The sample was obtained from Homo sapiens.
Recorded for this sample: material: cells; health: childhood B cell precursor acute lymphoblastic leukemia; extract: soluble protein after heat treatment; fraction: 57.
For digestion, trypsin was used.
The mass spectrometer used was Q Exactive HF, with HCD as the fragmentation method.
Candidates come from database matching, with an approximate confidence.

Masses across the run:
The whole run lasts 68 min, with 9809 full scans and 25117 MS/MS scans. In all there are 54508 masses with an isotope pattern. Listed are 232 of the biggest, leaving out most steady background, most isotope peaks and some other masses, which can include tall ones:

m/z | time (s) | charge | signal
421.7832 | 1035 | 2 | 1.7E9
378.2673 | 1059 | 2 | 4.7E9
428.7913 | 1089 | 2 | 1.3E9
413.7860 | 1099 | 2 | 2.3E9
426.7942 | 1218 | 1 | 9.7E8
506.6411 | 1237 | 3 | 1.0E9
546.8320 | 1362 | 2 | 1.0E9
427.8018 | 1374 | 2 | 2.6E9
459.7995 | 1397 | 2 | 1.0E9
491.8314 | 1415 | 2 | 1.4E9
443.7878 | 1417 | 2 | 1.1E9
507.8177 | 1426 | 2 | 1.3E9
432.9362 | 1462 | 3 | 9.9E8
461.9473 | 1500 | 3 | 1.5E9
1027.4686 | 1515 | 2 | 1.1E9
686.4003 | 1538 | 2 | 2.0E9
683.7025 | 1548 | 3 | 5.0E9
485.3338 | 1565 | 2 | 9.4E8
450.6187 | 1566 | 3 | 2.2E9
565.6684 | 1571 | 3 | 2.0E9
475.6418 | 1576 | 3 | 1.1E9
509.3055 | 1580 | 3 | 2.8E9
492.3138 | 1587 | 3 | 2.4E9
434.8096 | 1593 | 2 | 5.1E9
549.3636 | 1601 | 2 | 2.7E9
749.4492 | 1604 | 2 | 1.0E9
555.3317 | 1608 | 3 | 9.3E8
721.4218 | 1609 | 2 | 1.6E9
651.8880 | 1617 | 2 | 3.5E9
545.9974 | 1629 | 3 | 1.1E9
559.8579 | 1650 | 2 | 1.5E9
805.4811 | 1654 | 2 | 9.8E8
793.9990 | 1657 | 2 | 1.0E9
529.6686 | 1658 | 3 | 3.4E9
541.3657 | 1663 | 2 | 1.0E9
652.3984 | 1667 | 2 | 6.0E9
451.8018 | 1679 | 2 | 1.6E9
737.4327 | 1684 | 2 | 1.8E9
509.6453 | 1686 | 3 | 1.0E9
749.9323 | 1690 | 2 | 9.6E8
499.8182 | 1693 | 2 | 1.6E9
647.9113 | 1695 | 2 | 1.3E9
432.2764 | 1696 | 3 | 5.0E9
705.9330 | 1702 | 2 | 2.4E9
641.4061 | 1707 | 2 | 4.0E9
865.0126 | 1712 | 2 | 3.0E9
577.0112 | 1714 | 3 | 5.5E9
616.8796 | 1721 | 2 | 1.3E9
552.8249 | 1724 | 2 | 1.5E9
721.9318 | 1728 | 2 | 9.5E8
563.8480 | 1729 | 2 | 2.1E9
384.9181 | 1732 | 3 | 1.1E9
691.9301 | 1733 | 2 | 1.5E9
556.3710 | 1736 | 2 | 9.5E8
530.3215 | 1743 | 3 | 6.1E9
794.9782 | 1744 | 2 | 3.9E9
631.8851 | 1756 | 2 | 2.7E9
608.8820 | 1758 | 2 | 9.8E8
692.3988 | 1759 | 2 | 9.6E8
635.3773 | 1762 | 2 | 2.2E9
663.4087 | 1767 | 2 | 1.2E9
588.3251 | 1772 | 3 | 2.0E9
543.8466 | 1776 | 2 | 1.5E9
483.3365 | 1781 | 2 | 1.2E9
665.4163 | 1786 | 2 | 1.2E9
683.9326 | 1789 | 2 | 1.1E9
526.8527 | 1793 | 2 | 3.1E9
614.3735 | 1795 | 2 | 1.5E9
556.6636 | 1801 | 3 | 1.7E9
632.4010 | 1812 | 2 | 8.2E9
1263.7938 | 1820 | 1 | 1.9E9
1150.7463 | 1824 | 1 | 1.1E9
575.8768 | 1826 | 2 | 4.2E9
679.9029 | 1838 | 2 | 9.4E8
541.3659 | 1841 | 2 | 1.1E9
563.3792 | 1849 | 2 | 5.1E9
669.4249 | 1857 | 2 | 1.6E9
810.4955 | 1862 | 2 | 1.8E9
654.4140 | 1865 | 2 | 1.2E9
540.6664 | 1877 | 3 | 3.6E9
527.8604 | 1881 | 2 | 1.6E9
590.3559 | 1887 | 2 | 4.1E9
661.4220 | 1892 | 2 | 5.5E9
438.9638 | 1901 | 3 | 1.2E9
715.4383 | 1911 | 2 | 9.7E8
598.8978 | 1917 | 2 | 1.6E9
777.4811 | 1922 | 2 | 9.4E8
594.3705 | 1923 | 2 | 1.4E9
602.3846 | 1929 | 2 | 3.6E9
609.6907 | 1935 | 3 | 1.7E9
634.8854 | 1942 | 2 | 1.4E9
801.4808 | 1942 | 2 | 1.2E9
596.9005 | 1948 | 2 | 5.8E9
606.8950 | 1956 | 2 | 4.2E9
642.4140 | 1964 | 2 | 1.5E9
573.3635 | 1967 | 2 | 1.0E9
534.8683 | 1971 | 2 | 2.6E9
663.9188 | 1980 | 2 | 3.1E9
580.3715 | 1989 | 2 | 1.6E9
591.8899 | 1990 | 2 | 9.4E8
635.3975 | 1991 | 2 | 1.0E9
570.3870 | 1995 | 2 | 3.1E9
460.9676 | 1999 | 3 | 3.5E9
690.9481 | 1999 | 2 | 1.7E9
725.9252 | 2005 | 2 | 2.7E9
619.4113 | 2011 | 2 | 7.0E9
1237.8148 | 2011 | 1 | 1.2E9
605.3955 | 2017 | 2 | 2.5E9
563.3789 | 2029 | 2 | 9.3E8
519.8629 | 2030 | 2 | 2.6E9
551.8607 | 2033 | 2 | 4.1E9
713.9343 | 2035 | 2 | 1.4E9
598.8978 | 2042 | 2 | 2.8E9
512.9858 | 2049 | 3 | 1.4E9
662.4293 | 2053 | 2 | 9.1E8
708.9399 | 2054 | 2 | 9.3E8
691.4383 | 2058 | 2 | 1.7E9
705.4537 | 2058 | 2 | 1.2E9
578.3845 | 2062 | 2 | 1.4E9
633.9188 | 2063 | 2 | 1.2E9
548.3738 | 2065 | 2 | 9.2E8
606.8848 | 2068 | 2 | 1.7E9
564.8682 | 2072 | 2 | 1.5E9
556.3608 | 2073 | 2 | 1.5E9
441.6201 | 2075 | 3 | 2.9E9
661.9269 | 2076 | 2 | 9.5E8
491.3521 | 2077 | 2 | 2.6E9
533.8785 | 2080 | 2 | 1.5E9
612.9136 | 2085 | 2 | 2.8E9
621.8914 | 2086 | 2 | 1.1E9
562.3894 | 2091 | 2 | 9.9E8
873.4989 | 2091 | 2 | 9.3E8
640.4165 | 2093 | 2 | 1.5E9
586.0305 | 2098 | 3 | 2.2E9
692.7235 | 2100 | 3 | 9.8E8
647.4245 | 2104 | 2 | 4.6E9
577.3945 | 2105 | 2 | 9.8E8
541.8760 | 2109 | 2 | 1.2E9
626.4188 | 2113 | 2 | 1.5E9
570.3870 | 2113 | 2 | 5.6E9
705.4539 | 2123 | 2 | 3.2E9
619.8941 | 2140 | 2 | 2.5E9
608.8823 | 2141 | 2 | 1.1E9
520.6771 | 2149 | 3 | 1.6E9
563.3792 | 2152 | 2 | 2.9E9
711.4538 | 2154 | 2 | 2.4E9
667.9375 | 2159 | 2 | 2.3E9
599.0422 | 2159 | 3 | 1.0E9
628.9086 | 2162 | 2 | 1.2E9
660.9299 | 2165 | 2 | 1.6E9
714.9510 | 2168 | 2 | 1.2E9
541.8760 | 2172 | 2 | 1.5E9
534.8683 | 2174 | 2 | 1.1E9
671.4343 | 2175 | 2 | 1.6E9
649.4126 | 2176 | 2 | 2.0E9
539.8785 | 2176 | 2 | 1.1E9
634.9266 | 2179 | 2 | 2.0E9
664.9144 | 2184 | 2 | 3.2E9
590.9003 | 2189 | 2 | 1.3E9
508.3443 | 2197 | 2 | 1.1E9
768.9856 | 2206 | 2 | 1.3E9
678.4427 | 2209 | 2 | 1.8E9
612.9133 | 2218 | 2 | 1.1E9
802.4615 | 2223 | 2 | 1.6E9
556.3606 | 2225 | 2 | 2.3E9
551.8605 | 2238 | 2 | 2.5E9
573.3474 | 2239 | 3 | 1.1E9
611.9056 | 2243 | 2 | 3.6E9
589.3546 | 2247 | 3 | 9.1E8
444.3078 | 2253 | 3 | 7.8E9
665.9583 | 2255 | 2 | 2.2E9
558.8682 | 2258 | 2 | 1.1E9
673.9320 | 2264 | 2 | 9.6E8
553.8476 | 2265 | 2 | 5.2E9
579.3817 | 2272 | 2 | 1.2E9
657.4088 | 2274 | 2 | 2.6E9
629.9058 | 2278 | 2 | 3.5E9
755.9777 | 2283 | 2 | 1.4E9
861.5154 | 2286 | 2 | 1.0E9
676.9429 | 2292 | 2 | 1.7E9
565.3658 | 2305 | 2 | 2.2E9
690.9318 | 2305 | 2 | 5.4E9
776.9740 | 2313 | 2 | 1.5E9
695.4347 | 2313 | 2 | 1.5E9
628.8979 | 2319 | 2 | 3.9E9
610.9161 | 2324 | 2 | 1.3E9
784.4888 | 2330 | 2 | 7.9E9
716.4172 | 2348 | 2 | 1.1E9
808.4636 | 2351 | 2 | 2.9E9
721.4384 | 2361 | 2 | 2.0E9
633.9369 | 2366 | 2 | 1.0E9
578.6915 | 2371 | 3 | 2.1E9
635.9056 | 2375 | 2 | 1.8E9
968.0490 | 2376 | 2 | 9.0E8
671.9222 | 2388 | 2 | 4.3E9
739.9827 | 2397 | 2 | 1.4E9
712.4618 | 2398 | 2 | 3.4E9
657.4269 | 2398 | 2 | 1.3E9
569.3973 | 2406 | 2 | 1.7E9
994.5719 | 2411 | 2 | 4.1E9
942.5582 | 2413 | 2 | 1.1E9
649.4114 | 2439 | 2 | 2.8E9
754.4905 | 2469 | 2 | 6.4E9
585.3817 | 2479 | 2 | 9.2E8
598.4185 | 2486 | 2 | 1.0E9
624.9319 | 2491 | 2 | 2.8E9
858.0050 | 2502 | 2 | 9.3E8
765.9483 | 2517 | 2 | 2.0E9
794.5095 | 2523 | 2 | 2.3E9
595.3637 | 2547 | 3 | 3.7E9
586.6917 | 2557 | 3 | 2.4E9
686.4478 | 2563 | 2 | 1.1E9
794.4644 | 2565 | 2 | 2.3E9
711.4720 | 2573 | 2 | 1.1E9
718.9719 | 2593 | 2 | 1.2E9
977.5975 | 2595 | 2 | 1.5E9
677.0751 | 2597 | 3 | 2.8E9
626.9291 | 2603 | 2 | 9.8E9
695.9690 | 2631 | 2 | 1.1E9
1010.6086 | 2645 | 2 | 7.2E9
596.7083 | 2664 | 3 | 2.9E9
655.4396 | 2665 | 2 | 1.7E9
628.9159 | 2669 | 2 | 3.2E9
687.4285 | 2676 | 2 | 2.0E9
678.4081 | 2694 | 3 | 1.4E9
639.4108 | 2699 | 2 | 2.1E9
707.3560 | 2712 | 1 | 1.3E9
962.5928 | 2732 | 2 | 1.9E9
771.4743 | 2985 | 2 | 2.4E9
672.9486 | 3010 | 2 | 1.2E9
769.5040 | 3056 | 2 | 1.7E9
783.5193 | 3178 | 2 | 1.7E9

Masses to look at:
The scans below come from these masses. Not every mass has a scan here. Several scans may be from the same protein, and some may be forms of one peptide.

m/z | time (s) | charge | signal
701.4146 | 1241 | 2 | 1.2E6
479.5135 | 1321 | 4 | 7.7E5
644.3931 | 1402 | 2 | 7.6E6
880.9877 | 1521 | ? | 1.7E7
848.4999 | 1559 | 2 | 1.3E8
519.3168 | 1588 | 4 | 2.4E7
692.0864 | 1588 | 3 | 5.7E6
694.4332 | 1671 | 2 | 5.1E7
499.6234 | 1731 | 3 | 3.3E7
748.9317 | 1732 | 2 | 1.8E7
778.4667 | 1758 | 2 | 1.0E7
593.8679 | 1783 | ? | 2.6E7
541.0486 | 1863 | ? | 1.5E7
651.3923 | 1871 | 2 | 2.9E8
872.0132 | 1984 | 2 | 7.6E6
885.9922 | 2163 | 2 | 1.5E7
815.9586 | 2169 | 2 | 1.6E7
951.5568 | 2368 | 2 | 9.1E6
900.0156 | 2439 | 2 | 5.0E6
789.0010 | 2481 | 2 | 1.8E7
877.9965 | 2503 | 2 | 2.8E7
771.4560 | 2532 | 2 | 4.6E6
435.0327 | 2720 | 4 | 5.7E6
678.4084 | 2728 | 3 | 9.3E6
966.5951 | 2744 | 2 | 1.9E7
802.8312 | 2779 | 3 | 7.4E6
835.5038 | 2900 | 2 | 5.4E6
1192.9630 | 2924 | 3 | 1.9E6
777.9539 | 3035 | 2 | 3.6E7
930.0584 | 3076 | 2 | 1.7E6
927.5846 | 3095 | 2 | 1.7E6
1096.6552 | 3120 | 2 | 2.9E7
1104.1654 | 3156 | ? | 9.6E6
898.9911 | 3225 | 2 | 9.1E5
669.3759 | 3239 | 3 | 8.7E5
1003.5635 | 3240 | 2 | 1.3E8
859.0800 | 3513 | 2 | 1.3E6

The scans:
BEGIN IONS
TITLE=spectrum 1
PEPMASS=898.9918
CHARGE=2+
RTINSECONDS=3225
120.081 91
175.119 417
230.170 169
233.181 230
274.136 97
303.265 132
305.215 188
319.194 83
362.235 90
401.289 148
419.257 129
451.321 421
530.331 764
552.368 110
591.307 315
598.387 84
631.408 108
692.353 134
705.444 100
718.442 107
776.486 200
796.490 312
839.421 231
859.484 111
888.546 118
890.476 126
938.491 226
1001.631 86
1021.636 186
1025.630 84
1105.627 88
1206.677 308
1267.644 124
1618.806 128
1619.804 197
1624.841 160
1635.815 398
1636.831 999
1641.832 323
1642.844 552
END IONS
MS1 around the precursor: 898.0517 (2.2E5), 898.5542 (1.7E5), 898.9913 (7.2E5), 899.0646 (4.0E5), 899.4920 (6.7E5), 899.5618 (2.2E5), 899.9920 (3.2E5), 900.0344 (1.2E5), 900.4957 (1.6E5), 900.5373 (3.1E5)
Candidate sequences: {"(+304.21)-GNDTFVTLDEILR": "firm, 99%"}
From: Double-strand break repair protein MRE11 (MRE11, P49959)
Peak annotations: 175.119 [y1+]; 401.289 [y3+]; 530.331 [y4+]; 859.484 [y7+]; 1105.627 [y9+]; 1206.677 [y10+]; 362.235 [b1+]; 591.307 [b3+]; 692.353 [b4+]; 839.421 [b5+]; 938.491 [b6+]; 1267.644 [b9+]; 890.476 [parent-NH3++]; 120.081 [imm. F]; 305.215 [tag ion]

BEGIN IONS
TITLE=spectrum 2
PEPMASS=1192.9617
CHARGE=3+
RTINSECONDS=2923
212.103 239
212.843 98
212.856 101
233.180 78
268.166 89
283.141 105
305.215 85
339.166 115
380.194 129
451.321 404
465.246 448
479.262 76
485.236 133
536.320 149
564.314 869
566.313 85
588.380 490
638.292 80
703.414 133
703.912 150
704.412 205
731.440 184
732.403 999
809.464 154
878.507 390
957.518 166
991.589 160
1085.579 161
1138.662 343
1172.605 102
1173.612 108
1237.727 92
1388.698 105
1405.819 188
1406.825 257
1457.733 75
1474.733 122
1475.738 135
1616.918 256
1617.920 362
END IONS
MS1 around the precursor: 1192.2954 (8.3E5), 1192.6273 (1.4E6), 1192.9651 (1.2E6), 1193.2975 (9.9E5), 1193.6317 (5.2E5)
Candidate sequences: {"(+304.21)-C(+57.02)VPAPGAGASGGTSPSATQPNP(+15.99)AVFIFEHK(+304.21)": "speculative, 20%", "(+304.21)-C(+57.02)VPAPGAGASGGTSP(+15.99)SATQPNPAVFIFEHK(+304.21)": "speculative, 5%", "(+304.21)-C(+57.02)VPAPGAGASGGTSPSATQP(+15.99)NPAVFIFEHK(+304.21)": "speculative, 5%"}
From: TBC1 domain family member 4 (TBC1D4, O60343), if the peptide is right
Peak annotations (first sequence): 451.321 [y1+]; 588.380 [y2+]; 465.246 [b1+]; 564.314 [b2+]; 732.403 [b4+]; 957.518 [b7+]; 1085.579 [b9+]; 1172.605 [b10+]; 1474.733 [b14+]; 536.320 [a2+]; 704.412 [a4+]; 212.103 [int. PN]; 268.166 [int. VPA]; 283.141 [int. PGAG]; 485.236 [int. PSATQ]; 305.215 [tag ion]; 1173.612 [b10+ isotope]; 1475.738 [b14+ isotope]

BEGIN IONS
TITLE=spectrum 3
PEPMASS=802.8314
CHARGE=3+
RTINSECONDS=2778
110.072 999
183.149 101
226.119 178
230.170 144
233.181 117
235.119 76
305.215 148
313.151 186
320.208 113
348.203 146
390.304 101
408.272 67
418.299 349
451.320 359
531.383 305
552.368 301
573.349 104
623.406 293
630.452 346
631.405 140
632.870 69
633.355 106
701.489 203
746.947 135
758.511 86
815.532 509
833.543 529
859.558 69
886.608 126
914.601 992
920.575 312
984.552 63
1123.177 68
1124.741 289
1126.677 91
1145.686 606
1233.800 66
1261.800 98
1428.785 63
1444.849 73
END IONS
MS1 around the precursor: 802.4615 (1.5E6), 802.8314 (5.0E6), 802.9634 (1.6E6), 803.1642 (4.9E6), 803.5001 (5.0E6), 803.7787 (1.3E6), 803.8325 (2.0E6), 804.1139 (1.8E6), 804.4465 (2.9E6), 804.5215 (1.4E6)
Candidate sequences: {"(+304.21)-LLVAGGVPLHPQSPLATK(+304.21)": "firm, 99%"}
From: Histone deacetylase 9 (HDAC9, Q9UKV0)
Peak annotations: 451.320 [y1+]; 552.368 [y2+]; 623.406 [y3+]; 833.543 [y5+]; 920.575 [y6+]; 1145.686 [y8+]; 573.349 [y8++]; 746.947 [y11++]; 418.299 [b1+]; 531.383 [b2+]; 630.452 [b3+]; 701.489 [b4+]; 758.511 [b5+]; 815.532 [b6+]; 914.601 [b7+]; 1124.741 [b9+]; 1261.800 [b10+]; 631.405 [b10++]; 408.272 [y5-H2O++]; 632.870 [y9-H2O++]; 390.304 [a1+]; 886.608 [a7+]; 1233.800 [a10+]; 226.119 [int. PQ]; 235.119 [int. HP]; 313.151 [int. PQS]; 348.203 [int. PLH]; 110.072 [imm. H]; 305.215 [tag ion]

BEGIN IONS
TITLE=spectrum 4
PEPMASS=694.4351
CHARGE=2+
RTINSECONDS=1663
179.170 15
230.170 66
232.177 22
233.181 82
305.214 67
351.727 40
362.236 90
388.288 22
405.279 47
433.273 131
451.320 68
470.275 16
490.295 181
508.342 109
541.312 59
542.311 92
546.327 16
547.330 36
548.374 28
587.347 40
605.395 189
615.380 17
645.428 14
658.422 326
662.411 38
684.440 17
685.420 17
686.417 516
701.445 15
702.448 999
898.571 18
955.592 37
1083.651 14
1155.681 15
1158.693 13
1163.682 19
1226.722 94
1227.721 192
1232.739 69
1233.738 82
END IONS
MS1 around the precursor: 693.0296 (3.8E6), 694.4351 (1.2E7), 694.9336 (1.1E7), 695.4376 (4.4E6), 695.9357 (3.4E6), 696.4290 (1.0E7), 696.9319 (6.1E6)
Candidate sequences: {"(+304.21)-GAGPVPPGK(+304.21)": "firm, 99%"}
From: Treacle protein (TCOF1, Q13428)
Peak annotations: 451.320 [y1+]; 508.342 [y2+]; 605.395 [y3+]; 702.448 [y4+]; 351.727 [y4++]; 898.571 [y6+]; 955.592 [y7+]; 362.236 [b1+]; 433.273 [b2+]; 490.295 [b3+]; 587.347 [b4+]; 686.417 [b5+]; 684.440 [y4-H2O+]; 405.279 [a2+]; 658.422 [a5+]; 685.420 [parent-H2O++]; 305.214 [tag ion]

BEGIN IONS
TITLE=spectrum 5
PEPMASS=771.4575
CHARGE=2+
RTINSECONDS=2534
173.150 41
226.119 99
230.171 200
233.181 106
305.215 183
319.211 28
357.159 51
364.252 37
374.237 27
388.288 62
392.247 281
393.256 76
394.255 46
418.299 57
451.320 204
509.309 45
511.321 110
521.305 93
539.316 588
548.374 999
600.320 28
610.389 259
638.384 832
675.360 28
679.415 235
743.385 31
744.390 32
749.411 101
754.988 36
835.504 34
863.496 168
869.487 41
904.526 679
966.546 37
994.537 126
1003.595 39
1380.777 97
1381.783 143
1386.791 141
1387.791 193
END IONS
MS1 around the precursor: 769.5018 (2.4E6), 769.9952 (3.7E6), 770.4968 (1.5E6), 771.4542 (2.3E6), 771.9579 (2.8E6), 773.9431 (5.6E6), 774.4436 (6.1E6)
Candidate sequences: {"(+304.21)-SFVPQMPK(+304.21)": "firm, 99%"}
From: Kinesin-like protein KIF13B (KIF13B, Q9NQT8)
Peak annotations: 451.320 [y1+]; 548.374 [y2+]; 679.415 [y3+]; 904.526 [y5+]; 1003.595 [y6+]; 392.247 [b1+]; 539.316 [b2+]; 638.384 [b3+]; 863.496 [b5+]; 994.537 [b6+]; 521.305 [b2-H2O+]; 364.252 [a1+]; 511.321 [a2+]; 610.389 [a3+]; 835.504 [a5+]; 966.546 [a6+]; 226.119 [int. PQ]; 357.159 [int. PQM]; 305.215 [tag ion]

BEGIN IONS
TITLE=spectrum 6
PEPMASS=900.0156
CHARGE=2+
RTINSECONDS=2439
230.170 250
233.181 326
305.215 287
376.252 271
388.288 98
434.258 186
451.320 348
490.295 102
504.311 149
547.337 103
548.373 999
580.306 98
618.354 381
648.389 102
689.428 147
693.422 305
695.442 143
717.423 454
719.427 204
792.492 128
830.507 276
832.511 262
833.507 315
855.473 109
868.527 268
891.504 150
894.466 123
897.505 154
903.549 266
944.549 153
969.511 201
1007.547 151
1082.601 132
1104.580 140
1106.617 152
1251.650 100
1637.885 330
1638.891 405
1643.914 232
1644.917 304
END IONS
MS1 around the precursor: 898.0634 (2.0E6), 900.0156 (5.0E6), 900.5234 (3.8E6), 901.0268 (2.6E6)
Candidate sequences: {"(+304.21)-AQNVINC(+57.02)FPK(+304.21)": "firm, 99%"}
From: PAX3- and PAX7-binding protein 1 (PAXBP1, Q9Y5B6)
Peak annotations: 451.320 [y1+]; 548.373 [y2+]; 695.442 [y3+]; 855.473 [y4+]; 969.511 [y5+]; 1082.601 [y6+]; 376.252 [b1+]; 504.311 [b2+]; 618.354 [b3+]; 717.423 [b4+]; 830.507 [b5+]; 944.549 [b6+]; 1104.580 [b7+]; 1251.650 [b8+]; 689.428 [a4+]; 891.504 [parent-NH3++]; 305.215 [tag ion]

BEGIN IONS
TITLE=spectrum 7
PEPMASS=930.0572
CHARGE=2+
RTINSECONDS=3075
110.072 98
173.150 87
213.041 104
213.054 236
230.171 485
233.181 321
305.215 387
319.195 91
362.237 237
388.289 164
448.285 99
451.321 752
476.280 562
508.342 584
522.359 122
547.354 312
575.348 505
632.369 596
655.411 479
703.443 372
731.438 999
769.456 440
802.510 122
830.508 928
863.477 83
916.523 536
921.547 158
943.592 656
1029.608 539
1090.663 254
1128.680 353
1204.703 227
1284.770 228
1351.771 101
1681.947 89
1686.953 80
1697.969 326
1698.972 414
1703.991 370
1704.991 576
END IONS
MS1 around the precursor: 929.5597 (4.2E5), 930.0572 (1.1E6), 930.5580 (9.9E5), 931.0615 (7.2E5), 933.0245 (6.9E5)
Candidate sequences: {"(+304.21)-GNVGVVLFNFGK(+304.21)": "firm, 99%"}
From: Deoxyuridine 5'-triphosphate nucleotidohydrolase, mitochondrial (DUT, P33316)
Peak annotations: 451.321 [y1+]; 508.342 [y2+]; 655.411 [y3+]; 769.456 [y4+]; 916.523 [y5+]; 1029.608 [y6+]; 1128.680 [y7+]; 1284.770 [y9+]; 362.237 [b1+]; 476.280 [b2+]; 575.348 [b3+]; 632.369 [b4+]; 731.438 [b5+]; 830.508 [b6+]; 943.592 [b7+]; 1090.663 [b8+]; 1204.703 [b9+]; 1351.771 [b10+]; 448.285 [a2+]; 547.354 [a3+]; 703.443 [a5+]; 802.510 [a6+]; 921.547 [parent-NH3++]; 305.215 [tag ion]

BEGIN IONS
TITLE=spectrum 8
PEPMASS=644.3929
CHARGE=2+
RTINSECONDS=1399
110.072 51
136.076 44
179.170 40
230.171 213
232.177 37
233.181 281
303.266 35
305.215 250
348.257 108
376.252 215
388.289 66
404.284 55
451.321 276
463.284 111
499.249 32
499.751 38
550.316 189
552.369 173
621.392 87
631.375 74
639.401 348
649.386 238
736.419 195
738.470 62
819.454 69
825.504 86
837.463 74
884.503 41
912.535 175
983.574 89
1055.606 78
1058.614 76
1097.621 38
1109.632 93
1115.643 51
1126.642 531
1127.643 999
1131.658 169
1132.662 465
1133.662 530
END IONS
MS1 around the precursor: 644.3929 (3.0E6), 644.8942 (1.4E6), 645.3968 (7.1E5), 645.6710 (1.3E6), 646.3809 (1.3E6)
Candidate sequences: {"(+304.21)-ASSVSTK(+304.21)": "firm, 99%"}
From: Treacle protein (TCOF1, Q13428) (or a close relative)
Peak annotations: 451.321 [y1+]; 552.369 [y2+]; 639.401 [y3+]; 738.470 [y4+]; 825.504 [y5+]; 912.535 [y6+]; 376.252 [b1+]; 463.284 [b2+]; 550.316 [b3+]; 649.386 [b4+]; 736.419 [b5+]; 837.463 [b6+]; 621.392 [y3-H2O+]; 631.375 [b4-H2O+]; 819.454 [b6-H2O+]; 348.257 [a1+]; 305.215 [tag ion]

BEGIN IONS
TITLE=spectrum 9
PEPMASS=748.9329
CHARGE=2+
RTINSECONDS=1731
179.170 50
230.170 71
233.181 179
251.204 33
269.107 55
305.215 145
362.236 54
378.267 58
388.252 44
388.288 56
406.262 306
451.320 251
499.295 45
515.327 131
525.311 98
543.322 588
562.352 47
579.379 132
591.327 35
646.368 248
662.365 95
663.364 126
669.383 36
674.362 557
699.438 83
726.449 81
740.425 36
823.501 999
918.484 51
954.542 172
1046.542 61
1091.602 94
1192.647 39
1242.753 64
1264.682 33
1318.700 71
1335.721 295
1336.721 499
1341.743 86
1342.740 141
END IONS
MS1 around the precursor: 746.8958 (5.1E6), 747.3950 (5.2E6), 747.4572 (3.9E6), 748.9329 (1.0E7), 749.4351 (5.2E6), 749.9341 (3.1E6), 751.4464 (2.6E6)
Candidate sequences: {"(+304.21)-THMPFQK(+304.21)": "firm, 99%"}
From: Galectin-9 (LGALS9, O00182)
Peak annotations: 451.320 [y1+]; 579.379 [y2+]; 726.449 [y3+]; 823.501 [y4+]; 954.542 [y5+]; 1091.602 [y6+]; 406.262 [b1+]; 543.322 [b2+]; 674.362 [b3+]; 918.484 [b5+]; 1046.542 [b6+]; 562.352 [y2-NH3+]; 525.311 [b2-H2O+]; 378.267 [a1+]; 515.327 [a2+]; 646.368 [a3+]; 740.425 [parent-NH3++]; 269.107 [int. HM]; 305.215 [tag ion]

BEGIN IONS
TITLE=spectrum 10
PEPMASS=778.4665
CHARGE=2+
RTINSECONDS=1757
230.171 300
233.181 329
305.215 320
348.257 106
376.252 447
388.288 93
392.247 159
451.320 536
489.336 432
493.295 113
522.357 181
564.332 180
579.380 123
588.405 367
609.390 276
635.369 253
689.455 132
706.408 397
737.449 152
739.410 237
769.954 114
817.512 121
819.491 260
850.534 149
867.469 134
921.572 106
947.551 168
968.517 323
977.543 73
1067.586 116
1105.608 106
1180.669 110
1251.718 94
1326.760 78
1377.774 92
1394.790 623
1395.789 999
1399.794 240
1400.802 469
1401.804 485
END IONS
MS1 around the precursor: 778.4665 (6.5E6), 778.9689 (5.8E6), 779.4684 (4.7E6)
Candidate sequences: {"(+304.21)-STAAALQSAK(+304.21)": "firm, 99%"}
From: TBC1 domain family member 4 (TBC1D4, O60343)
Peak annotations: 451.320 [y1+]; 522.357 [y2+]; 609.390 [y3+]; 737.449 [y4+]; 850.534 [y5+]; 921.572 [y6+]; 392.247 [b1+]; 493.295 [b2+]; 564.332 [b3+]; 635.369 [b4+]; 706.408 [b5+]; 819.491 [b6+]; 947.551 [b7+]; 1105.608 [b9+]; 769.954 [parent-NH3++]; 305.215 [tag ion]

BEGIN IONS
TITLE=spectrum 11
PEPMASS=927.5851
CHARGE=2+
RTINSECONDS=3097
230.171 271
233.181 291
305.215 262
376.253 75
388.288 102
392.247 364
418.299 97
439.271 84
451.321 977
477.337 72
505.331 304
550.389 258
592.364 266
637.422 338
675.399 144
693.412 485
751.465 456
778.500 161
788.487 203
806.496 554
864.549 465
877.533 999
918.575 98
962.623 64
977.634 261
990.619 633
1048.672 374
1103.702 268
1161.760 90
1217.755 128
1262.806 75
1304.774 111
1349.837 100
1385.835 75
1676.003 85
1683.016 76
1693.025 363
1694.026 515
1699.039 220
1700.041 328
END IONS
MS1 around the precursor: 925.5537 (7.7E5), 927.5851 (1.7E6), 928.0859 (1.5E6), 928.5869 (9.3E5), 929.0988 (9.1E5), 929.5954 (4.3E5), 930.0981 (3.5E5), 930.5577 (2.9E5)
Candidate sequences: {"(+304.21)-SLSTIAILNSVK(+304.21)": "firm, 99%"}
From: Condensin-2 complex subunit D3 (NCAPD3, P42695)
Peak annotations: 451.321 [y1+]; 550.389 [y2+]; 637.422 [y3+]; 751.465 [y4+]; 864.549 [y5+]; 977.634 [y6+]; 1048.672 [y7+]; 1161.760 [y8+]; 1262.806 [y9+]; 1349.837 [y10+]; 392.247 [b1+]; 505.331 [b2+]; 592.364 [b3+]; 693.412 [b4+]; 806.496 [b5+]; 877.533 [b6+]; 990.619 [b7+]; 1103.702 [b8+]; 1217.755 [b9+]; 1304.774 [b10+]; 675.399 [b4-H2O+]; 788.487 [b5-H2O+]; 1385.835 [b11-H2O+]; 477.337 [a2+]; 778.500 [a5+]; 962.623 [a7+]; 918.575 [parent-H2O++]; 305.215 [tag ion]

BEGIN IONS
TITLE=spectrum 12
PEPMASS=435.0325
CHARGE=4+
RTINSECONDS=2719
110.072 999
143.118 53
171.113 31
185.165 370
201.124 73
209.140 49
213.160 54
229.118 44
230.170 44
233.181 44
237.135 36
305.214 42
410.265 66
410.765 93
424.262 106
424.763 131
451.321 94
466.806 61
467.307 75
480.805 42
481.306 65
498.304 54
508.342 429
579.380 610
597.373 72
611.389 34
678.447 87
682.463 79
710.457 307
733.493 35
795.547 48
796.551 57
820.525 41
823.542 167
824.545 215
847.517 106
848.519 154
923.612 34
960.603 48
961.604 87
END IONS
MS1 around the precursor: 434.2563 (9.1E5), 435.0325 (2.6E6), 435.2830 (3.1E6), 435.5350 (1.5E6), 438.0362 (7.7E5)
Candidate sequences: {"VIDLLRVIHVAGK(+304.21)": "firm, 98%"}
From: Ataxin-10 (ATXN10, Q9UBB4)
Peak annotations: 451.321 [y1+]; 508.342 [y2+]; 579.380 [y3+]; 678.447 [y4+]; 410.265 [y12++++]; 213.160 [b2+]; 710.457 [b6+]; 185.165 [a2+]; 682.463 [a6+]; 143.118 [int. VA-CO]; 171.113 [int. VA]; 201.124 [int. ID-CO]; 209.140 [int. HV-CO]; 229.118 [int. ID]; 237.135 [int. HV]; 498.304 [int. DLLR]; 110.072 [imm. H]; 305.214 [tag ion]

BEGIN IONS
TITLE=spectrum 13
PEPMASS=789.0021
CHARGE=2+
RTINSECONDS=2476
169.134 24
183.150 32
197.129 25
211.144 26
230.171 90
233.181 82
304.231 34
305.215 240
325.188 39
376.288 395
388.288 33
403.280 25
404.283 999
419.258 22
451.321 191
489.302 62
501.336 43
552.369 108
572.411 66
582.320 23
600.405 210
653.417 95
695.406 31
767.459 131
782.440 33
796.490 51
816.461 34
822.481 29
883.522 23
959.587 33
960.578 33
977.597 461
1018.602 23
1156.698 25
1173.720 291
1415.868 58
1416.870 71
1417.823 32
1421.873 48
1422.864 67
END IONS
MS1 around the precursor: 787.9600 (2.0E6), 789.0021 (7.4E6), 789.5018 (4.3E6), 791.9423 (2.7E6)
Candidate sequences: {"(+304.21)-VPVPLNTTK(+304.21)": "firm, 99%"}
From: Zinc fingers and homeoboxes protein 2 (ZHX2, Q9Y6X8)
Peak annotations: 451.321 [y1+]; 552.369 [y2+]; 653.417 [y3+]; 767.459 [y4+]; 977.597 [y6+]; 489.302 [y6++]; 1173.720 [y8+]; 404.283 [b1+]; 501.336 [b2+]; 600.405 [b3+]; 959.587 [y6-H2O+]; 960.578 [y6-NH3+]; 1156.698 [y8-NH3+]; 376.288 [a1+]; 572.411 [a3+]; 169.134 [int. PV-CO]; 183.150 [int. PL-CO]; 197.129 [int. PV]; 211.144 [int. PL]; 325.188 [int. PLN]; 305.215 [tag ion]

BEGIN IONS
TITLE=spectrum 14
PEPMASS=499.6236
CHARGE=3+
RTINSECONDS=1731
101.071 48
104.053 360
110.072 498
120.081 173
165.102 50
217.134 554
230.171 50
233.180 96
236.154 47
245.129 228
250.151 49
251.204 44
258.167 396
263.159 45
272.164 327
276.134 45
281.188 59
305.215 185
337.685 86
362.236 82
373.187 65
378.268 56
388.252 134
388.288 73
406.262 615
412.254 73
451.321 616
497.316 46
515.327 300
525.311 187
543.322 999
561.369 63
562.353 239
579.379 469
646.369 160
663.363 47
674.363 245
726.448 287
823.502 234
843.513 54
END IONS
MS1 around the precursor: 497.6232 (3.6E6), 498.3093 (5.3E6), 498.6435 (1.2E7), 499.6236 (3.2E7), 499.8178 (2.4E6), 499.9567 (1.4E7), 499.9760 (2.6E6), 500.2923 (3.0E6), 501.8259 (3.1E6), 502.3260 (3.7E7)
The same neutral mass as scan 9, in a different charge state and at about the same time. Recurring here: that scan's b1+, b2+, b3+, y1+, y2+, y3+ and y4+.
Candidate sequences: {"(+304.21)-THMPFQK(+304.21)": "firm, 99%"}
From: Galectin-9 (LGALS9, O00182)
Peak annotations: 451.321 [y1+]; 579.379 [y2+]; 726.448 [y3+]; 823.502 [y4+]; 412.254 [y4++]; 406.262 [b1+]; 543.322 [b2+]; 272.164 [b2++]; 674.363 [b3+]; 337.685 [b3++]; 561.369 [y2-H2O+]; 562.353 [y2-NH3+]; 525.311 [b2-H2O+]; 263.159 [b2-H2O++]; 378.268 [a1+]; 515.327 [a2+]; 646.369 [a3+]; 217.134 [int. PF-CO]; 245.129 [int. PF]; 276.134 [int. FQ]; 373.187 [int. PFQ]; 101.071 [imm. Q]; 104.053 [imm. M]; 110.072 [imm. H]; 120.081 [imm. F]; 305.215 [tag ion]

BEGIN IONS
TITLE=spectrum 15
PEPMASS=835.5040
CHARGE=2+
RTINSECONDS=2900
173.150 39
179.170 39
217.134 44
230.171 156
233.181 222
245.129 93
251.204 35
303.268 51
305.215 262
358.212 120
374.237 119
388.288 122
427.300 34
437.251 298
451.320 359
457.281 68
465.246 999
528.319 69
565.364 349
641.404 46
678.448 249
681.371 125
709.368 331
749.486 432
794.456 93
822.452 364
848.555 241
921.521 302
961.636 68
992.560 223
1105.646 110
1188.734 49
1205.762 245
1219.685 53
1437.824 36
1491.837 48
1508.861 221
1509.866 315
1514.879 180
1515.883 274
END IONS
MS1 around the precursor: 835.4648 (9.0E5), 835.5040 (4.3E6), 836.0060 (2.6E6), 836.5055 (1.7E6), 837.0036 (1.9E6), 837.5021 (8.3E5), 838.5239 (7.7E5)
Candidate sequences: {"(+304.21)-C(+57.02)PFIVALNK(+304.21)": "firm, 99%"}
From: Eukaryotic translation initiation factor 5B (EIF5B, O60841)
Peak annotations: 451.320 [y1+]; 565.364 [y2+]; 678.448 [y3+]; 749.486 [y4+]; 848.555 [y5+]; 961.636 [y6+]; 1205.762 [y8+]; 465.246 [b1+]; 709.368 [b3+]; 822.452 [b4+]; 921.521 [b5+]; 992.560 [b6+]; 1105.646 [b7+]; 1219.685 [b8+]; 1188.734 [y8-NH3+]; 437.251 [a1+]; 681.371 [a3+]; 794.456 [a4+]; 217.134 [int. PF-CO]; 245.129 [int. PF]; 358.212 [int. PFI]; 457.281 [int. PFIV]; 528.319 [int. PFIVA]; 641.404 [int. PFIVAL]; 305.215 [tag ion]

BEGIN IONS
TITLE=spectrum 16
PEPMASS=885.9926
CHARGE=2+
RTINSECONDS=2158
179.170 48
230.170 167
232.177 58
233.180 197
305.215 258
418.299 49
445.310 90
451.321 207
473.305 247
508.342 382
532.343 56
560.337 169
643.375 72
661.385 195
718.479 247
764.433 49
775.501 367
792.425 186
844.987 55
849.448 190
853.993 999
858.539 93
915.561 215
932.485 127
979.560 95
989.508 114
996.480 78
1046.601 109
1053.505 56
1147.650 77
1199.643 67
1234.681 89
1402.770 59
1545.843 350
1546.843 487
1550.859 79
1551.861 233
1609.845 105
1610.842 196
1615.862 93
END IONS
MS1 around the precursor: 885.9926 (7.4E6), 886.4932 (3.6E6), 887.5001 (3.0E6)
Candidate sequences: {"(+304.21)-PASTMGM(+15.99)GPLGK(+304.21)": "firm, 99%"}
From: Treacle protein (TCOF1, Q13428)
Peak annotations: 451.321 [y1+]; 508.342 [y2+]; 718.479 [y4+]; 775.501 [y5+]; 979.560 [y7+]; 473.305 [b2+]; 560.337 [b3+]; 661.385 [b4+]; 792.425 [b5+]; 849.448 [b6+]; 996.480 [b7+]; 1053.505 [b8+]; 858.539 [y6-CH4SO+]; 915.561 [y7-CH4SO+]; 1046.601 [y8-CH4SO+]; 1147.650 [y9-CH4SO+]; 1234.681 [y10-CH4SO+]; 643.375 [b4-H2O+]; 932.485 [b7-CH4SO+]; 989.508 [b8-CH4SO+]; 1199.643 [b10-CH4SO+]; 445.310 [a2+]; 532.343 [a3+]; 764.433 [a5+]; 853.993 [parent-CH4SO++]; 305.215 [tag ion]

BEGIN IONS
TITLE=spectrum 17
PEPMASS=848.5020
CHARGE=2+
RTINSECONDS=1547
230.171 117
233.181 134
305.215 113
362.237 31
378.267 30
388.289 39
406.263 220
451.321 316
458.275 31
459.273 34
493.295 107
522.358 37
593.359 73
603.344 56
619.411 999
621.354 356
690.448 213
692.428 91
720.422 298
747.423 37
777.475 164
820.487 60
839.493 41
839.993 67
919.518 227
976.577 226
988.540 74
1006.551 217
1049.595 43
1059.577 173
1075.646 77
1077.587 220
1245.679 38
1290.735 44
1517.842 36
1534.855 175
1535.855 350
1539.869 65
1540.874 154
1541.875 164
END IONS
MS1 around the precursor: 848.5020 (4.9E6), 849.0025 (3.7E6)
Candidate sequences: {"(+304.21)-TSQVGAASAPAK(+304.21)": "firm, 99%"}
From: Treacle protein (TCOF1, Q13428)
Peak annotations: 451.321 [y1+]; 522.358 [y2+]; 619.411 [y3+]; 690.448 [y4+]; 777.475 [y5+]; 976.577 [y8+]; 1075.646 [y9+]; 1290.735 [y11+]; 406.263 [b1+]; 493.295 [b2+]; 621.354 [b3+]; 720.422 [b4+]; 919.518 [b7+]; 1006.551 [b8+]; 1077.587 [b9+]; 1245.679 [b11+]; 603.344 [b3-H2O+]; 988.540 [b8-H2O+]; 1059.577 [b9-H2O+]; 378.267 [a1+]; 593.359 [a3+]; 692.428 [a4+]; 1049.595 [a9+]; 839.493 [parent-H2O++]; 839.993 [parent-NH3++]; 305.215 [tag ion]

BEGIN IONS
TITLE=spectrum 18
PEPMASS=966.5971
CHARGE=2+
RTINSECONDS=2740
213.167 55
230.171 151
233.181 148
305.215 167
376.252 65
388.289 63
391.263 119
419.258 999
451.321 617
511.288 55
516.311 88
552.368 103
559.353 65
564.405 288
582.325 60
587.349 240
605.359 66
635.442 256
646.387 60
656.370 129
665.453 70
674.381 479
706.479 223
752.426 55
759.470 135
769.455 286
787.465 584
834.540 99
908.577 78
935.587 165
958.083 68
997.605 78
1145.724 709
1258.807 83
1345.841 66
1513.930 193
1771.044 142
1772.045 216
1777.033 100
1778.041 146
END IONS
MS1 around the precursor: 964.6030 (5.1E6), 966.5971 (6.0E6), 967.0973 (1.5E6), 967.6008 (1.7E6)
Candidate sequences: {"(+304.21)-NPASLPLTQAALK(+304.21)": "firm, 99%"}
From: Treacle protein (TCOF1, Q13428)
Peak annotations: 451.321 [y1+]; 564.405 [y2+]; 635.442 [y3+]; 706.479 [y4+]; 834.540 [y5+]; 935.587 [y6+]; 1145.724 [y8+]; 1258.807 [y9+]; 1345.841 [y10+]; 1513.930 [y12+]; 419.258 [b1+]; 516.311 [b2+]; 587.349 [b3+]; 674.381 [b4+]; 787.465 [b5+]; 997.605 [b7+]; 656.370 [b4-H2O+]; 769.455 [b5-H2O+]; 391.263 [a1+]; 559.353 [a3+]; 646.387 [a4+]; 759.470 [a5+]; 958.083 [parent-NH3++]; 511.288 [int. PLTQA]; 582.325 [int. PLTQAA]; 305.215 [tag ion]
Looks chimeric with: (+304.21)-ASAAFSSVGSVITK(+304.21) [z=2] - 552.368 [y2+]; 605.359 [b4+]; 665.453 [y3+]; 752.426 [b5+]; 908.577 [y6+]

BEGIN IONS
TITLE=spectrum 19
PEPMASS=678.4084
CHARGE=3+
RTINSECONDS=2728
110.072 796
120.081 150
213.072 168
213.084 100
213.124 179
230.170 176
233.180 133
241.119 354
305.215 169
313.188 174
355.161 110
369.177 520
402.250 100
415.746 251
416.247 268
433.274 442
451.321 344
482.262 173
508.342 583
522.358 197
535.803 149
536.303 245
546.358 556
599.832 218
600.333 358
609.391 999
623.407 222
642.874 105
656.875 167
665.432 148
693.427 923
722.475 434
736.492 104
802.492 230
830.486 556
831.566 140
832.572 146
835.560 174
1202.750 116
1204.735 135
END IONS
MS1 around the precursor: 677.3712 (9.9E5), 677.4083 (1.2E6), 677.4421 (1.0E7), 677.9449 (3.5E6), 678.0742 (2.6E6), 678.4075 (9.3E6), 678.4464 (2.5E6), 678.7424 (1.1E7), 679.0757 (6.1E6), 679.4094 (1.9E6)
Candidate sequences: {"(+304.21)-QLFHPE(+14.02)QLITGK(+304.21)": "fair, 80%", "(+304.21)-QIFHPE(+14.02)QLITGK(+304.21)": "speculative, 10%"}
From: Tubulin alpha-1A chain (TUBA1A, Q71U36) (or a close relative)
Peak annotations (first sequence): 451.321 [y1+]; 508.342 [y2+]; 609.391 [y3+]; 722.475 [y4+]; 835.560 [y5+]; 433.274 [b1+]; 546.358 [b2+]; 693.427 [b3+]; 830.486 [b4+]; 415.746 [b4++]; 535.803 [b6++]; 599.832 [b7++]; 665.432 [a3+]; 802.492 [a4+]; 213.124 [int. PE(+14.02)-CO]; 241.119 [int. PE(+14.02)]; 369.177 [int. PE(+14.02)Q]; 482.262 [int. PE(+14.02)QL]; 110.072 [imm. H]; 120.081 [imm. F]; 305.215 [tag ion]; 416.247 [b4++ isotope]

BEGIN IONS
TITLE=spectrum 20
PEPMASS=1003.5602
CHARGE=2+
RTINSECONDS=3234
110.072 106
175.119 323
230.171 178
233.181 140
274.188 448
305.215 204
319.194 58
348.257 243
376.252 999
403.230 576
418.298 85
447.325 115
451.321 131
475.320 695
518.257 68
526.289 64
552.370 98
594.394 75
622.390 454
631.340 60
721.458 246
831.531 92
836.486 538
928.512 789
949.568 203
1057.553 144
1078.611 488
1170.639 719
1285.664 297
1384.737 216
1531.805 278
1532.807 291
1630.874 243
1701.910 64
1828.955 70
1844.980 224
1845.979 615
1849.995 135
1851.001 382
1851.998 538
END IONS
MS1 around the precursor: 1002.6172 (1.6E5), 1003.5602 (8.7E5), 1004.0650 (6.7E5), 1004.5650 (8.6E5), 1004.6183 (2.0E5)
Candidate sequences: {"(+304.21)-AVFVDLEPTVIDEVR": "firm, 99%"}
From: Tubulin alpha-1A chain (TUBA1A, Q71U36) (or a close relative)
Peak annotations: 175.119 [y1+]; 274.188 [y2+]; 403.230 [y3+]; 518.257 [y4+]; 631.340 [y5+]; 928.512 [y8+]; 1057.553 [y9+]; 1170.639 [y10+]; 1285.664 [y11+]; 1384.737 [y12+]; 1531.805 [y13+]; 1630.874 [y14+]; 376.252 [b1+]; 475.320 [b2+]; 622.390 [b3+]; 721.458 [b4+]; 836.486 [b5+]; 949.568 [b6+]; 1078.611 [b7+]; 348.257 [a1+]; 447.325 [a2+]; 594.394 [a3+]; 526.289 [int. PTVID]; 305.215 [tag ion]; 1532.807 [y13+ isotope]

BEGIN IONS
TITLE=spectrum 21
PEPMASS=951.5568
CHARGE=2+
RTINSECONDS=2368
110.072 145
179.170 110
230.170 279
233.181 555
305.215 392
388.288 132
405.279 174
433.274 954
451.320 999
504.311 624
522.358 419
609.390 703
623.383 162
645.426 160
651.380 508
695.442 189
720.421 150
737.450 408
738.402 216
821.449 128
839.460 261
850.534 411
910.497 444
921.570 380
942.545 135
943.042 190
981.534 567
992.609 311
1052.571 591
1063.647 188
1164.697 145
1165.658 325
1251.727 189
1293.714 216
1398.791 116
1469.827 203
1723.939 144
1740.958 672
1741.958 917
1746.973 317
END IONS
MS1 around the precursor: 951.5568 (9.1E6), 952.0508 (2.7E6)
Relative to scan 10, this peptide measures about 346.18 Da heavier. Shared peaks include that scan's y1+, y2+, y3+, y4+, y5+ and y6+. Moved by the same mass: scan 10's b2+ to 839.460 (b5+ here), b3+ to 910.497 (b6+ here), b4+ to 981.534 (b7+ here), b5+ to 1052.571 (b8+ here), b6+ to 1165.658 (b9+ here).
Candidate sequences: {"(+304.21)-QAFSTAAALQSAK(+304.21)": "firm, 99%"}
From: TBC1 domain family member 4 (TBC1D4, O60343)
Peak annotations: 451.320 [y1+]; 522.358 [y2+]; 609.390 [y3+]; 737.450 [y4+]; 850.534 [y5+]; 921.570 [y6+]; 992.609 [y7+]; 1063.647 [y8+]; 1164.697 [y9+]; 1251.727 [y10+]; 1398.791 [y11+]; 1469.827 [y12+]; 433.274 [b1+]; 504.311 [b2+]; 651.380 [b3+]; 839.460 [b5+]; 910.497 [b6+]; 981.534 [b7+]; 1052.571 [b8+]; 1165.658 [b9+]; 1293.714 [b10+]; 720.421 [y4-NH3+]; 821.449 [b5-H2O+]; 405.279 [a1+]; 623.383 [a3+]; 942.545 [parent-H2O++]; 943.042 [parent-NH3++]; 305.215 [tag ion]

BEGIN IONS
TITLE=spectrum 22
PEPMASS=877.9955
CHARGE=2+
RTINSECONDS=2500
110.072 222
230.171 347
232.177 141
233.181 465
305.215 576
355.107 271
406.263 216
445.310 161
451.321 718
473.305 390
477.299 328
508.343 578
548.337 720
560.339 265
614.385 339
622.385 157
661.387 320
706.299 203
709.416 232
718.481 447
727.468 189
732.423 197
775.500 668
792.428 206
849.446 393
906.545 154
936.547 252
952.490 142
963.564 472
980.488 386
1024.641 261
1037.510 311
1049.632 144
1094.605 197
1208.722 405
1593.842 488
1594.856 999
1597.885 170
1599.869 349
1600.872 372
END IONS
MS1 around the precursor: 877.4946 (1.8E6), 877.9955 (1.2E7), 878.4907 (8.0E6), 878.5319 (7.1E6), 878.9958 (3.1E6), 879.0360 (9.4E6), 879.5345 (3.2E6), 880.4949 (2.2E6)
Compared with scan 16, this peptide measures about 15.99 Da lighter. The peaks in common include that scan's b3+, b4+, b5+, b6+, y1+, y2+, y4+ and y5+. Moved by the same mass: that scan's b7+ to 980.488, b8+ to 1037.510, y7+ to 963.564.
Candidate sequences: {"(+304.21)-PASTMGMGPLGK(+304.21)": "firm, 99%"}
From: Treacle protein (TCOF1, Q13428)
Peak annotations: 451.321 [y1+]; 508.343 [y2+]; 718.481 [y4+]; 775.500 [y5+]; 906.545 [y6+]; 963.564 [y7+]; 1094.605 [y8+]; 473.305 [b2+]; 560.339 [b3+]; 661.387 [b4+]; 792.428 [b5+]; 849.446 [b6+]; 980.488 [b7+]; 1037.510 [b8+]; 445.310 [a2+]; 952.490 [a7+]; 305.215 [tag ion]

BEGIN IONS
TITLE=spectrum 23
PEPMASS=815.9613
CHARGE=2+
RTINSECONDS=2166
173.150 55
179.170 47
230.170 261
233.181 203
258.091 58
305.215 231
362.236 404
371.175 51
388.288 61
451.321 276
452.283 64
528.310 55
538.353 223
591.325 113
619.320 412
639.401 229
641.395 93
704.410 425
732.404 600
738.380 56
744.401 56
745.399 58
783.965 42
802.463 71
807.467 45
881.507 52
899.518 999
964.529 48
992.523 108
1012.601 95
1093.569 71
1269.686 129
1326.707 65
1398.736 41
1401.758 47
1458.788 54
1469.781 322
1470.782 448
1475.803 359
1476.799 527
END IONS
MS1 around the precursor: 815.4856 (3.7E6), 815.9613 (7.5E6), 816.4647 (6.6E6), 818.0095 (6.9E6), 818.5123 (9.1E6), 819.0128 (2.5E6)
Candidate sequences: {"(+304.21)-GPC(+57.02)LPYTSK(+304.21)": "firm, 99%"}
From: Dymeclin (DYM, Q7RTS9)
Peak annotations: 451.321 [y1+]; 538.353 [y2+]; 639.401 [y3+]; 802.463 [y4+]; 899.518 [y5+]; 1012.601 [y6+]; 1269.686 [y8+]; 362.236 [b1+]; 619.320 [b3+]; 732.404 [b4+]; 992.523 [b6+]; 1093.569 [b7+]; 881.507 [y5-H2O+]; 591.325 [a3+]; 704.410 [a4+]; 964.529 [a6+]; 258.091 [int. PC(+57.02)]; 371.175 [int. PC(+57.02)L]; 305.215 [tag ion]

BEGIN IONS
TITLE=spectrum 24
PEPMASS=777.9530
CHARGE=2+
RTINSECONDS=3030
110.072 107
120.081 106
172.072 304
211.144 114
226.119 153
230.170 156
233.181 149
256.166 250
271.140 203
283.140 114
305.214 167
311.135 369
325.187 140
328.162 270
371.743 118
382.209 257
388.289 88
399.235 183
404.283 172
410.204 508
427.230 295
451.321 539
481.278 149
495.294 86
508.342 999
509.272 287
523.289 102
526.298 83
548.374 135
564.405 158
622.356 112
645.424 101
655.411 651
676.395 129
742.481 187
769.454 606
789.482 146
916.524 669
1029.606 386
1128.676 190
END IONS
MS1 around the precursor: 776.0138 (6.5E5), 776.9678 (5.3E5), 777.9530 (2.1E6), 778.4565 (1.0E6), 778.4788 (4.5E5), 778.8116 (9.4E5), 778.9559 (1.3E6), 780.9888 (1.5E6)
Compared with scan 7, this peptide measures about 304.21 Da lighter. Shared peaks include scan 7's y1+, y2+, y3+, y4+, y5+, y6+ and y7+. Moved by the same mass: that scan's b2+ to 172.072, b3+ to 271.140, b4+ to 328.162, b5+ to 427.230, b6+ to 526.298.
Candidate sequences: {"GNVGVVLFNFGK(+304.21)": "firm, 99%"}
From: Deoxyuridine 5'-triphosphate nucleotidohydrolase, mitochondrial (DUT, P33316)
Peak annotations: 451.321 [y1+]; 508.342 [y2+]; 655.411 [y3+]; 769.454 [y4+]; 916.524 [y5+]; 1029.606 [y6+]; 1128.676 [y7+]; 172.072 [b2+]; 271.140 [b3+]; 328.162 [b4+]; 427.230 [b5+]; 526.298 [b6+]; 311.135 [b4-NH3+]; 410.204 [b5-NH3+]; 509.272 [b6-NH3+]; 622.356 [b7-NH3+]; 399.235 [a5+]; 256.166 [int. VGV]; 120.081 [imm. F]; 305.214 [tag ion]

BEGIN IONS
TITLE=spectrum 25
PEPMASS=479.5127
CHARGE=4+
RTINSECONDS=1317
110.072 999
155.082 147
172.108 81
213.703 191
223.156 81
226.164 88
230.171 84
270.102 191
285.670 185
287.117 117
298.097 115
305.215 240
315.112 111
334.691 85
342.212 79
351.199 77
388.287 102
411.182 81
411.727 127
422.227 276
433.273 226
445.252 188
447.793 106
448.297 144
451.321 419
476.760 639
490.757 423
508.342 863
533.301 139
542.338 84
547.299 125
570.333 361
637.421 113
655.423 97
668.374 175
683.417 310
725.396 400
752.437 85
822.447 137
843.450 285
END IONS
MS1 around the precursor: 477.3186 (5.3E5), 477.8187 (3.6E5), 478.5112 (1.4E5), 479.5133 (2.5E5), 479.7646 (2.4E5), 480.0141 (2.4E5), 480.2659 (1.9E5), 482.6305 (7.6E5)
Candidate sequences: {"(+304.21)-QHIC(+57.02)HIPGC(+57.02)GK(+304.21)": "firm, 99%"}
From: Transcription factor Sp3 (SP3, Q02447)
Peak annotations: 451.321 [y1+]; 226.164 [y1++]; 508.342 [y2+]; 668.374 [y3+]; 334.691 [y3++]; 725.396 [y4+]; 822.447 [y5+]; 411.727 [y5++]; 433.273 [b1+]; 570.333 [b2+]; 285.670 [b2++]; 683.417 [b3+]; 342.212 [b3++]; 843.450 [b4+]; 422.227 [b4++]; 490.757 [b5++]; 547.299 [b6++]; 542.338 [a2+]; 655.423 [a3+]; 155.082 [int. PG]; 270.102 [int. C(+57.02)H-CO]; 298.097 [int. C(+57.02)H]; 315.112 [int. PGC(+57.02)]; 411.182 [int. HIC(+57.02)]; 110.072 [imm. H]; 305.215 [tag ion]

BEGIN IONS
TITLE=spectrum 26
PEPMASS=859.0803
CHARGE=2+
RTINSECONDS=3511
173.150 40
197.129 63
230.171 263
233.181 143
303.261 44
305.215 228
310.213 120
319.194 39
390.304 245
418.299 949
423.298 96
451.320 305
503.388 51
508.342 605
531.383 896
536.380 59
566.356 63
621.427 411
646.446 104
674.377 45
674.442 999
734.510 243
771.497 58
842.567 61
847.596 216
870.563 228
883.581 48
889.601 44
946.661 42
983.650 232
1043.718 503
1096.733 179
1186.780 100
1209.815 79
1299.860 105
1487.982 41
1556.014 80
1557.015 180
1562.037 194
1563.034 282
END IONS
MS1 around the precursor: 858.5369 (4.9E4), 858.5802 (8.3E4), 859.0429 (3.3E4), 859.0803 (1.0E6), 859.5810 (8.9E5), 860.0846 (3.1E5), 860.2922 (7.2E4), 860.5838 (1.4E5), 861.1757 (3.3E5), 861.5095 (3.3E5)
Candidate sequences: {"(+304.21)-LLE(+14.02)PVLLLGK(+304.21)": "good, 90%"}
From: Small ribosomal subunit protein uS9 (RPS16, P62249)
Peak annotations: 451.320 [y1+]; 508.342 [y2+]; 621.427 [y3+]; 734.510 [y4+]; 847.596 [y5+]; 946.661 [y6+]; 1043.718 [y7+]; 1186.780 [y8+]; 1299.860 [y9+]; 418.299 [b1+]; 531.383 [b2+]; 674.442 [b3+]; 771.497 [b4+]; 870.563 [b5+]; 983.650 [b6+]; 1096.733 [b7+]; 1209.815 [b8+]; 390.304 [a1+]; 503.388 [a2+]; 646.446 [a3+]; 842.567 [a5+]; 197.129 [int. PV]; 310.213 [int. PVL]; 423.298 [int. PVLL]; 536.380 [int. PVLLL]; 305.215 [tag ion]

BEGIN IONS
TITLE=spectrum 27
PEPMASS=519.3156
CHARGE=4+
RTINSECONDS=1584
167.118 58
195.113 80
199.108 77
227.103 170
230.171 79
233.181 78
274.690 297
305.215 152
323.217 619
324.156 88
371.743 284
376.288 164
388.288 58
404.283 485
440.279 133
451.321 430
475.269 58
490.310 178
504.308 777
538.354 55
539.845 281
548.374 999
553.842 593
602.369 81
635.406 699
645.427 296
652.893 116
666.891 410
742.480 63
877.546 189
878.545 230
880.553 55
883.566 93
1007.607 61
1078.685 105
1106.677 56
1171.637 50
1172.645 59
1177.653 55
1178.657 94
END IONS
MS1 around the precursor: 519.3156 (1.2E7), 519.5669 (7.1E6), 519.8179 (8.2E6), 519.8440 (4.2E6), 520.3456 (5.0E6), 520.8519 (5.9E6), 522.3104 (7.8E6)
Candidate sequences: {"(+304.21)-RPHIAQVPEPPPK(+304.21)": "firm, 99%"}
From: Zinc fingers and homeoboxes protein 2 (ZHX2, Q9Y6X8)
Peak annotations: 451.321 [y1+]; 548.374 [y2+]; 274.690 [y2++]; 645.427 [y3+]; 323.217 [y3++]; 742.480 [y4+]; 371.743 [y4++]; 440.279 [b5++]; 1007.607 [b6+]; 504.308 [b6++]; 1106.677 [b7+]; 553.842 [b7++]; 602.369 [b8++]; 666.891 [b9++]; 1078.685 [a7+]; 167.118 [int. PP-CO]; 195.113 [int. PP]; 199.108 [int. PE-CO]; 227.103 [int. PE]; 324.156 [int. PEP]; 305.215 [tag ion]

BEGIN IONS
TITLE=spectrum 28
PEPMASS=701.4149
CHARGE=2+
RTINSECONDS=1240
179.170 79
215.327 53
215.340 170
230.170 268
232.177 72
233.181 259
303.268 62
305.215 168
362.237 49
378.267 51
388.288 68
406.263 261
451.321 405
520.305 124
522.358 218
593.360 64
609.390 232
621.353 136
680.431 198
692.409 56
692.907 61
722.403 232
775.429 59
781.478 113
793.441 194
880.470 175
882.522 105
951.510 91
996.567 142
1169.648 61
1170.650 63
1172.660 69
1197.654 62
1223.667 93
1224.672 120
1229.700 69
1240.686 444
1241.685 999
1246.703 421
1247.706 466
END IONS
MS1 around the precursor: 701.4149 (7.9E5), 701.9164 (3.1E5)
Candidate sequences: {"(+304.21)-TNTTASAK(+304.21)": "firm, 99%"}
From: Treacle protein (TCOF1, Q13428)
Peak annotations: 451.321 [y1+]; 522.358 [y2+]; 609.390 [y3+]; 680.431 [y4+]; 781.478 [y5+]; 882.522 [y6+]; 996.567 [y7+]; 406.263 [b1+]; 520.305 [b2+]; 621.353 [b3+]; 722.403 [b4+]; 793.441 [b5+]; 880.470 [b6+]; 951.510 [b7+]; 775.429 [b5-H2O+]; 378.267 [a1+]; 593.360 [a3+]; 692.409 [parent-H2O++]; 692.907 [parent-NH3++]; 305.215 [tag ion]

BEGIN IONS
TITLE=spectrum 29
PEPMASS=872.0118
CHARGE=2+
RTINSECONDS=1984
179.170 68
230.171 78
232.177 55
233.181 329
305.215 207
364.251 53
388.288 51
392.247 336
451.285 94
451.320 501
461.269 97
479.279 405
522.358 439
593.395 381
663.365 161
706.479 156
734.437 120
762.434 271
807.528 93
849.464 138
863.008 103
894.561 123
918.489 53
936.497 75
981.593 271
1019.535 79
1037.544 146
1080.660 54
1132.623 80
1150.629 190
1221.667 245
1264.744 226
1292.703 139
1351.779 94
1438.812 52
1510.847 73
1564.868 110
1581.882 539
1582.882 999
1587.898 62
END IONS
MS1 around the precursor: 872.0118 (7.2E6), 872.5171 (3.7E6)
Candidate sequences: {"(+304.21)-SSPSVSSTLAAK(+304.21)": "firm, 99%"}
From: Treacle protein (TCOF1, Q13428)
Peak annotations: 451.320 [y1+]; 522.358 [y2+]; 593.395 [y3+]; 706.479 [y4+]; 807.528 [y5+]; 894.561 [y6+]; 981.593 [y7+]; 1080.660 [y8+]; 1264.744 [y10+]; 1351.779 [y11+]; 392.247 [b1+]; 479.279 [b2+]; 663.365 [b4+]; 762.434 [b5+]; 849.464 [b6+]; 936.497 [b7+]; 1037.544 [b8+]; 1150.629 [b9+]; 1221.667 [b10+]; 1292.703 [b11+]; 461.269 [b2-H2O+]; 918.489 [b7-H2O+]; 1019.535 [b8-H2O+]; 1132.623 [b9-H2O+]; 364.251 [a1+]; 451.285 [a2+]; 734.437 [a5+]; 863.008 [parent-H2O++]; 305.215 [tag ion]

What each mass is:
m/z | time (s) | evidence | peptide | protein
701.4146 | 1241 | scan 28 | (+304.21)-TNTTASAK(+304.21) | TCOF1
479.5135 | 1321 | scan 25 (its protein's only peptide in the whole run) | (+304.21)-QHIC(+57.02)HIPGC(+57.02)GK(+304.21) | SP3 (rests on one peptide)
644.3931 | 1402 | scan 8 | (+304.21)-ASSVSTK(+304.21) | TCOF1 (or a close relative)
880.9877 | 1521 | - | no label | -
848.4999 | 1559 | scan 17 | (+304.21)-TSQVGAASAPAK(+304.21) | TCOF1
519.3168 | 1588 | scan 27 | (+304.21)-RPHIAQVPEPPPK(+304.21) | ZHX2
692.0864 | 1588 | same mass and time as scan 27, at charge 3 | (+304.21)-RPHIAQVPEPPPK(+304.21) | ZHX2
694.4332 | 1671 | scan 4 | (+304.21)-GAGPVPPGK(+304.21) | TCOF1
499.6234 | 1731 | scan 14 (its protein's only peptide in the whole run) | (+304.21)-THMPFQK(+304.21) | LGALS9 (rests on one peptide)
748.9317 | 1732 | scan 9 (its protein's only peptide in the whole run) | (+304.21)-THMPFQK(+304.21) | LGALS9 (rests on one peptide)
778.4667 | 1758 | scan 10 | (+304.21)-STAAALQSAK(+304.21) | TBC1D4
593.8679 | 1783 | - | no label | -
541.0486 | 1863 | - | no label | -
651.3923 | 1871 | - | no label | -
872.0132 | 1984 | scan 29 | (+304.21)-SSPSVSSTLAAK(+304.21) | TCOF1
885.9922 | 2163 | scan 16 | (+304.21)-PASTMGM(+15.99)GPLGK(+304.21) | TCOF1
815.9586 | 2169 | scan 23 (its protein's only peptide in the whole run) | (+304.21)-GPC(+57.02)LPYTSK(+304.21) | DYM (rests on one peptide)
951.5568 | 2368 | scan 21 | (+304.21)-QAFSTAAALQSAK(+304.21) | TBC1D4
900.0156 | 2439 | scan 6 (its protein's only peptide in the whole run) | (+304.21)-AQNVINC(+57.02)FPK(+304.21) | PAXBP1 (rests on one peptide)
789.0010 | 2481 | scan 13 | (+304.21)-VPVPLNTTK(+304.21) | ZHX2
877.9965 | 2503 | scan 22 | (+304.21)-PASTMGMGPLGK(+304.21) | TCOF1
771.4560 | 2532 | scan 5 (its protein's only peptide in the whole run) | (+304.21)-SFVPQMPK(+304.21) | KIF13B (rests on one peptide)
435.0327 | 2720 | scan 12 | VIDLLRVIHVAGK(+304.21) | ATXN10
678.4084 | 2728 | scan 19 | (+304.21)-QLFHPE(+14.02)QLITGK(+304.21) (I or L uncertain) | TUBA1A (or a close relative)
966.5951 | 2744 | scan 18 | (+304.21)-NPASLPLTQAALK(+304.21) | TCOF1
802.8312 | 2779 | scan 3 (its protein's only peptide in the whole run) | (+304.21)-LLVAGGVPLHPQSPLATK(+304.21) | HDAC9 (rests on one peptide)
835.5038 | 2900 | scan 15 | (+304.21)-C(+57.02)PFIVALNK(+304.21) | EIF5B
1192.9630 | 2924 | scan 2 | (+304.21)-C(+57.02)VPAPGAGASGGTSPSATQPNP(+15.99)AVFIFEHK(+304.21) (only a guess) | TBC1D4, if the peptide is right
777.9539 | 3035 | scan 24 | GNVGVVLFNFGK(+304.21) | DUT
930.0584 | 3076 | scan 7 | (+304.21)-GNVGVVLFNFGK(+304.21) | DUT
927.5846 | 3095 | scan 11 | (+304.21)-SLSTIAILNSVK(+304.21) | NCAPD3
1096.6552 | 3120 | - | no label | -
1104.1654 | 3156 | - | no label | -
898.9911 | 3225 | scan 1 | (+304.21)-GNDTFVTLDEILR | MRE11
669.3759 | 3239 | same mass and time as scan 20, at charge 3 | (+304.21)-AVFVDLEPTVIDEVR | TUBA1A (or a close relative)
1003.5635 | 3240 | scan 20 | (+304.21)-AVFVDLEPTVIDEVR | TUBA1A (or a close relative)
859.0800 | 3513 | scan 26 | (+304.21)-LLE(+14.02)PVLLLGK(+304.21) | RPS16

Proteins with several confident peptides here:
- Scans 4, 8, 16, 17, 18, 22, 28 and 29: 7 peptides of Treacle protein (TCOF1, Q13428). These scans cover residues 225-231, 368-379, 508-528, 648-655, 1066-1078 and 1227-1238 of its 1488 residues. 1 of the peptides could also come from a close relative.
- Scans 10 and 21: 2 peptides of TBC1 domain family member 4 (TBC1D4, O60343). These scans cover residues 435-447 of its 1298 residues. Scan 2 may belong here too.
- Scans 13 and 27: 2 peptides of Zinc fingers and homeoboxes protein 2 (ZHX2, Q9Y6X8). These scans cover residues 258-266 and 420-432 of its 837 residues.
- Scans 19 and 20: 2 peptides of Tubulin alpha-1A chain (TUBA1A, Q71U36). These scans cover residues 65-79 and 85-96 of its 451 residues. Each could also come from a close relative.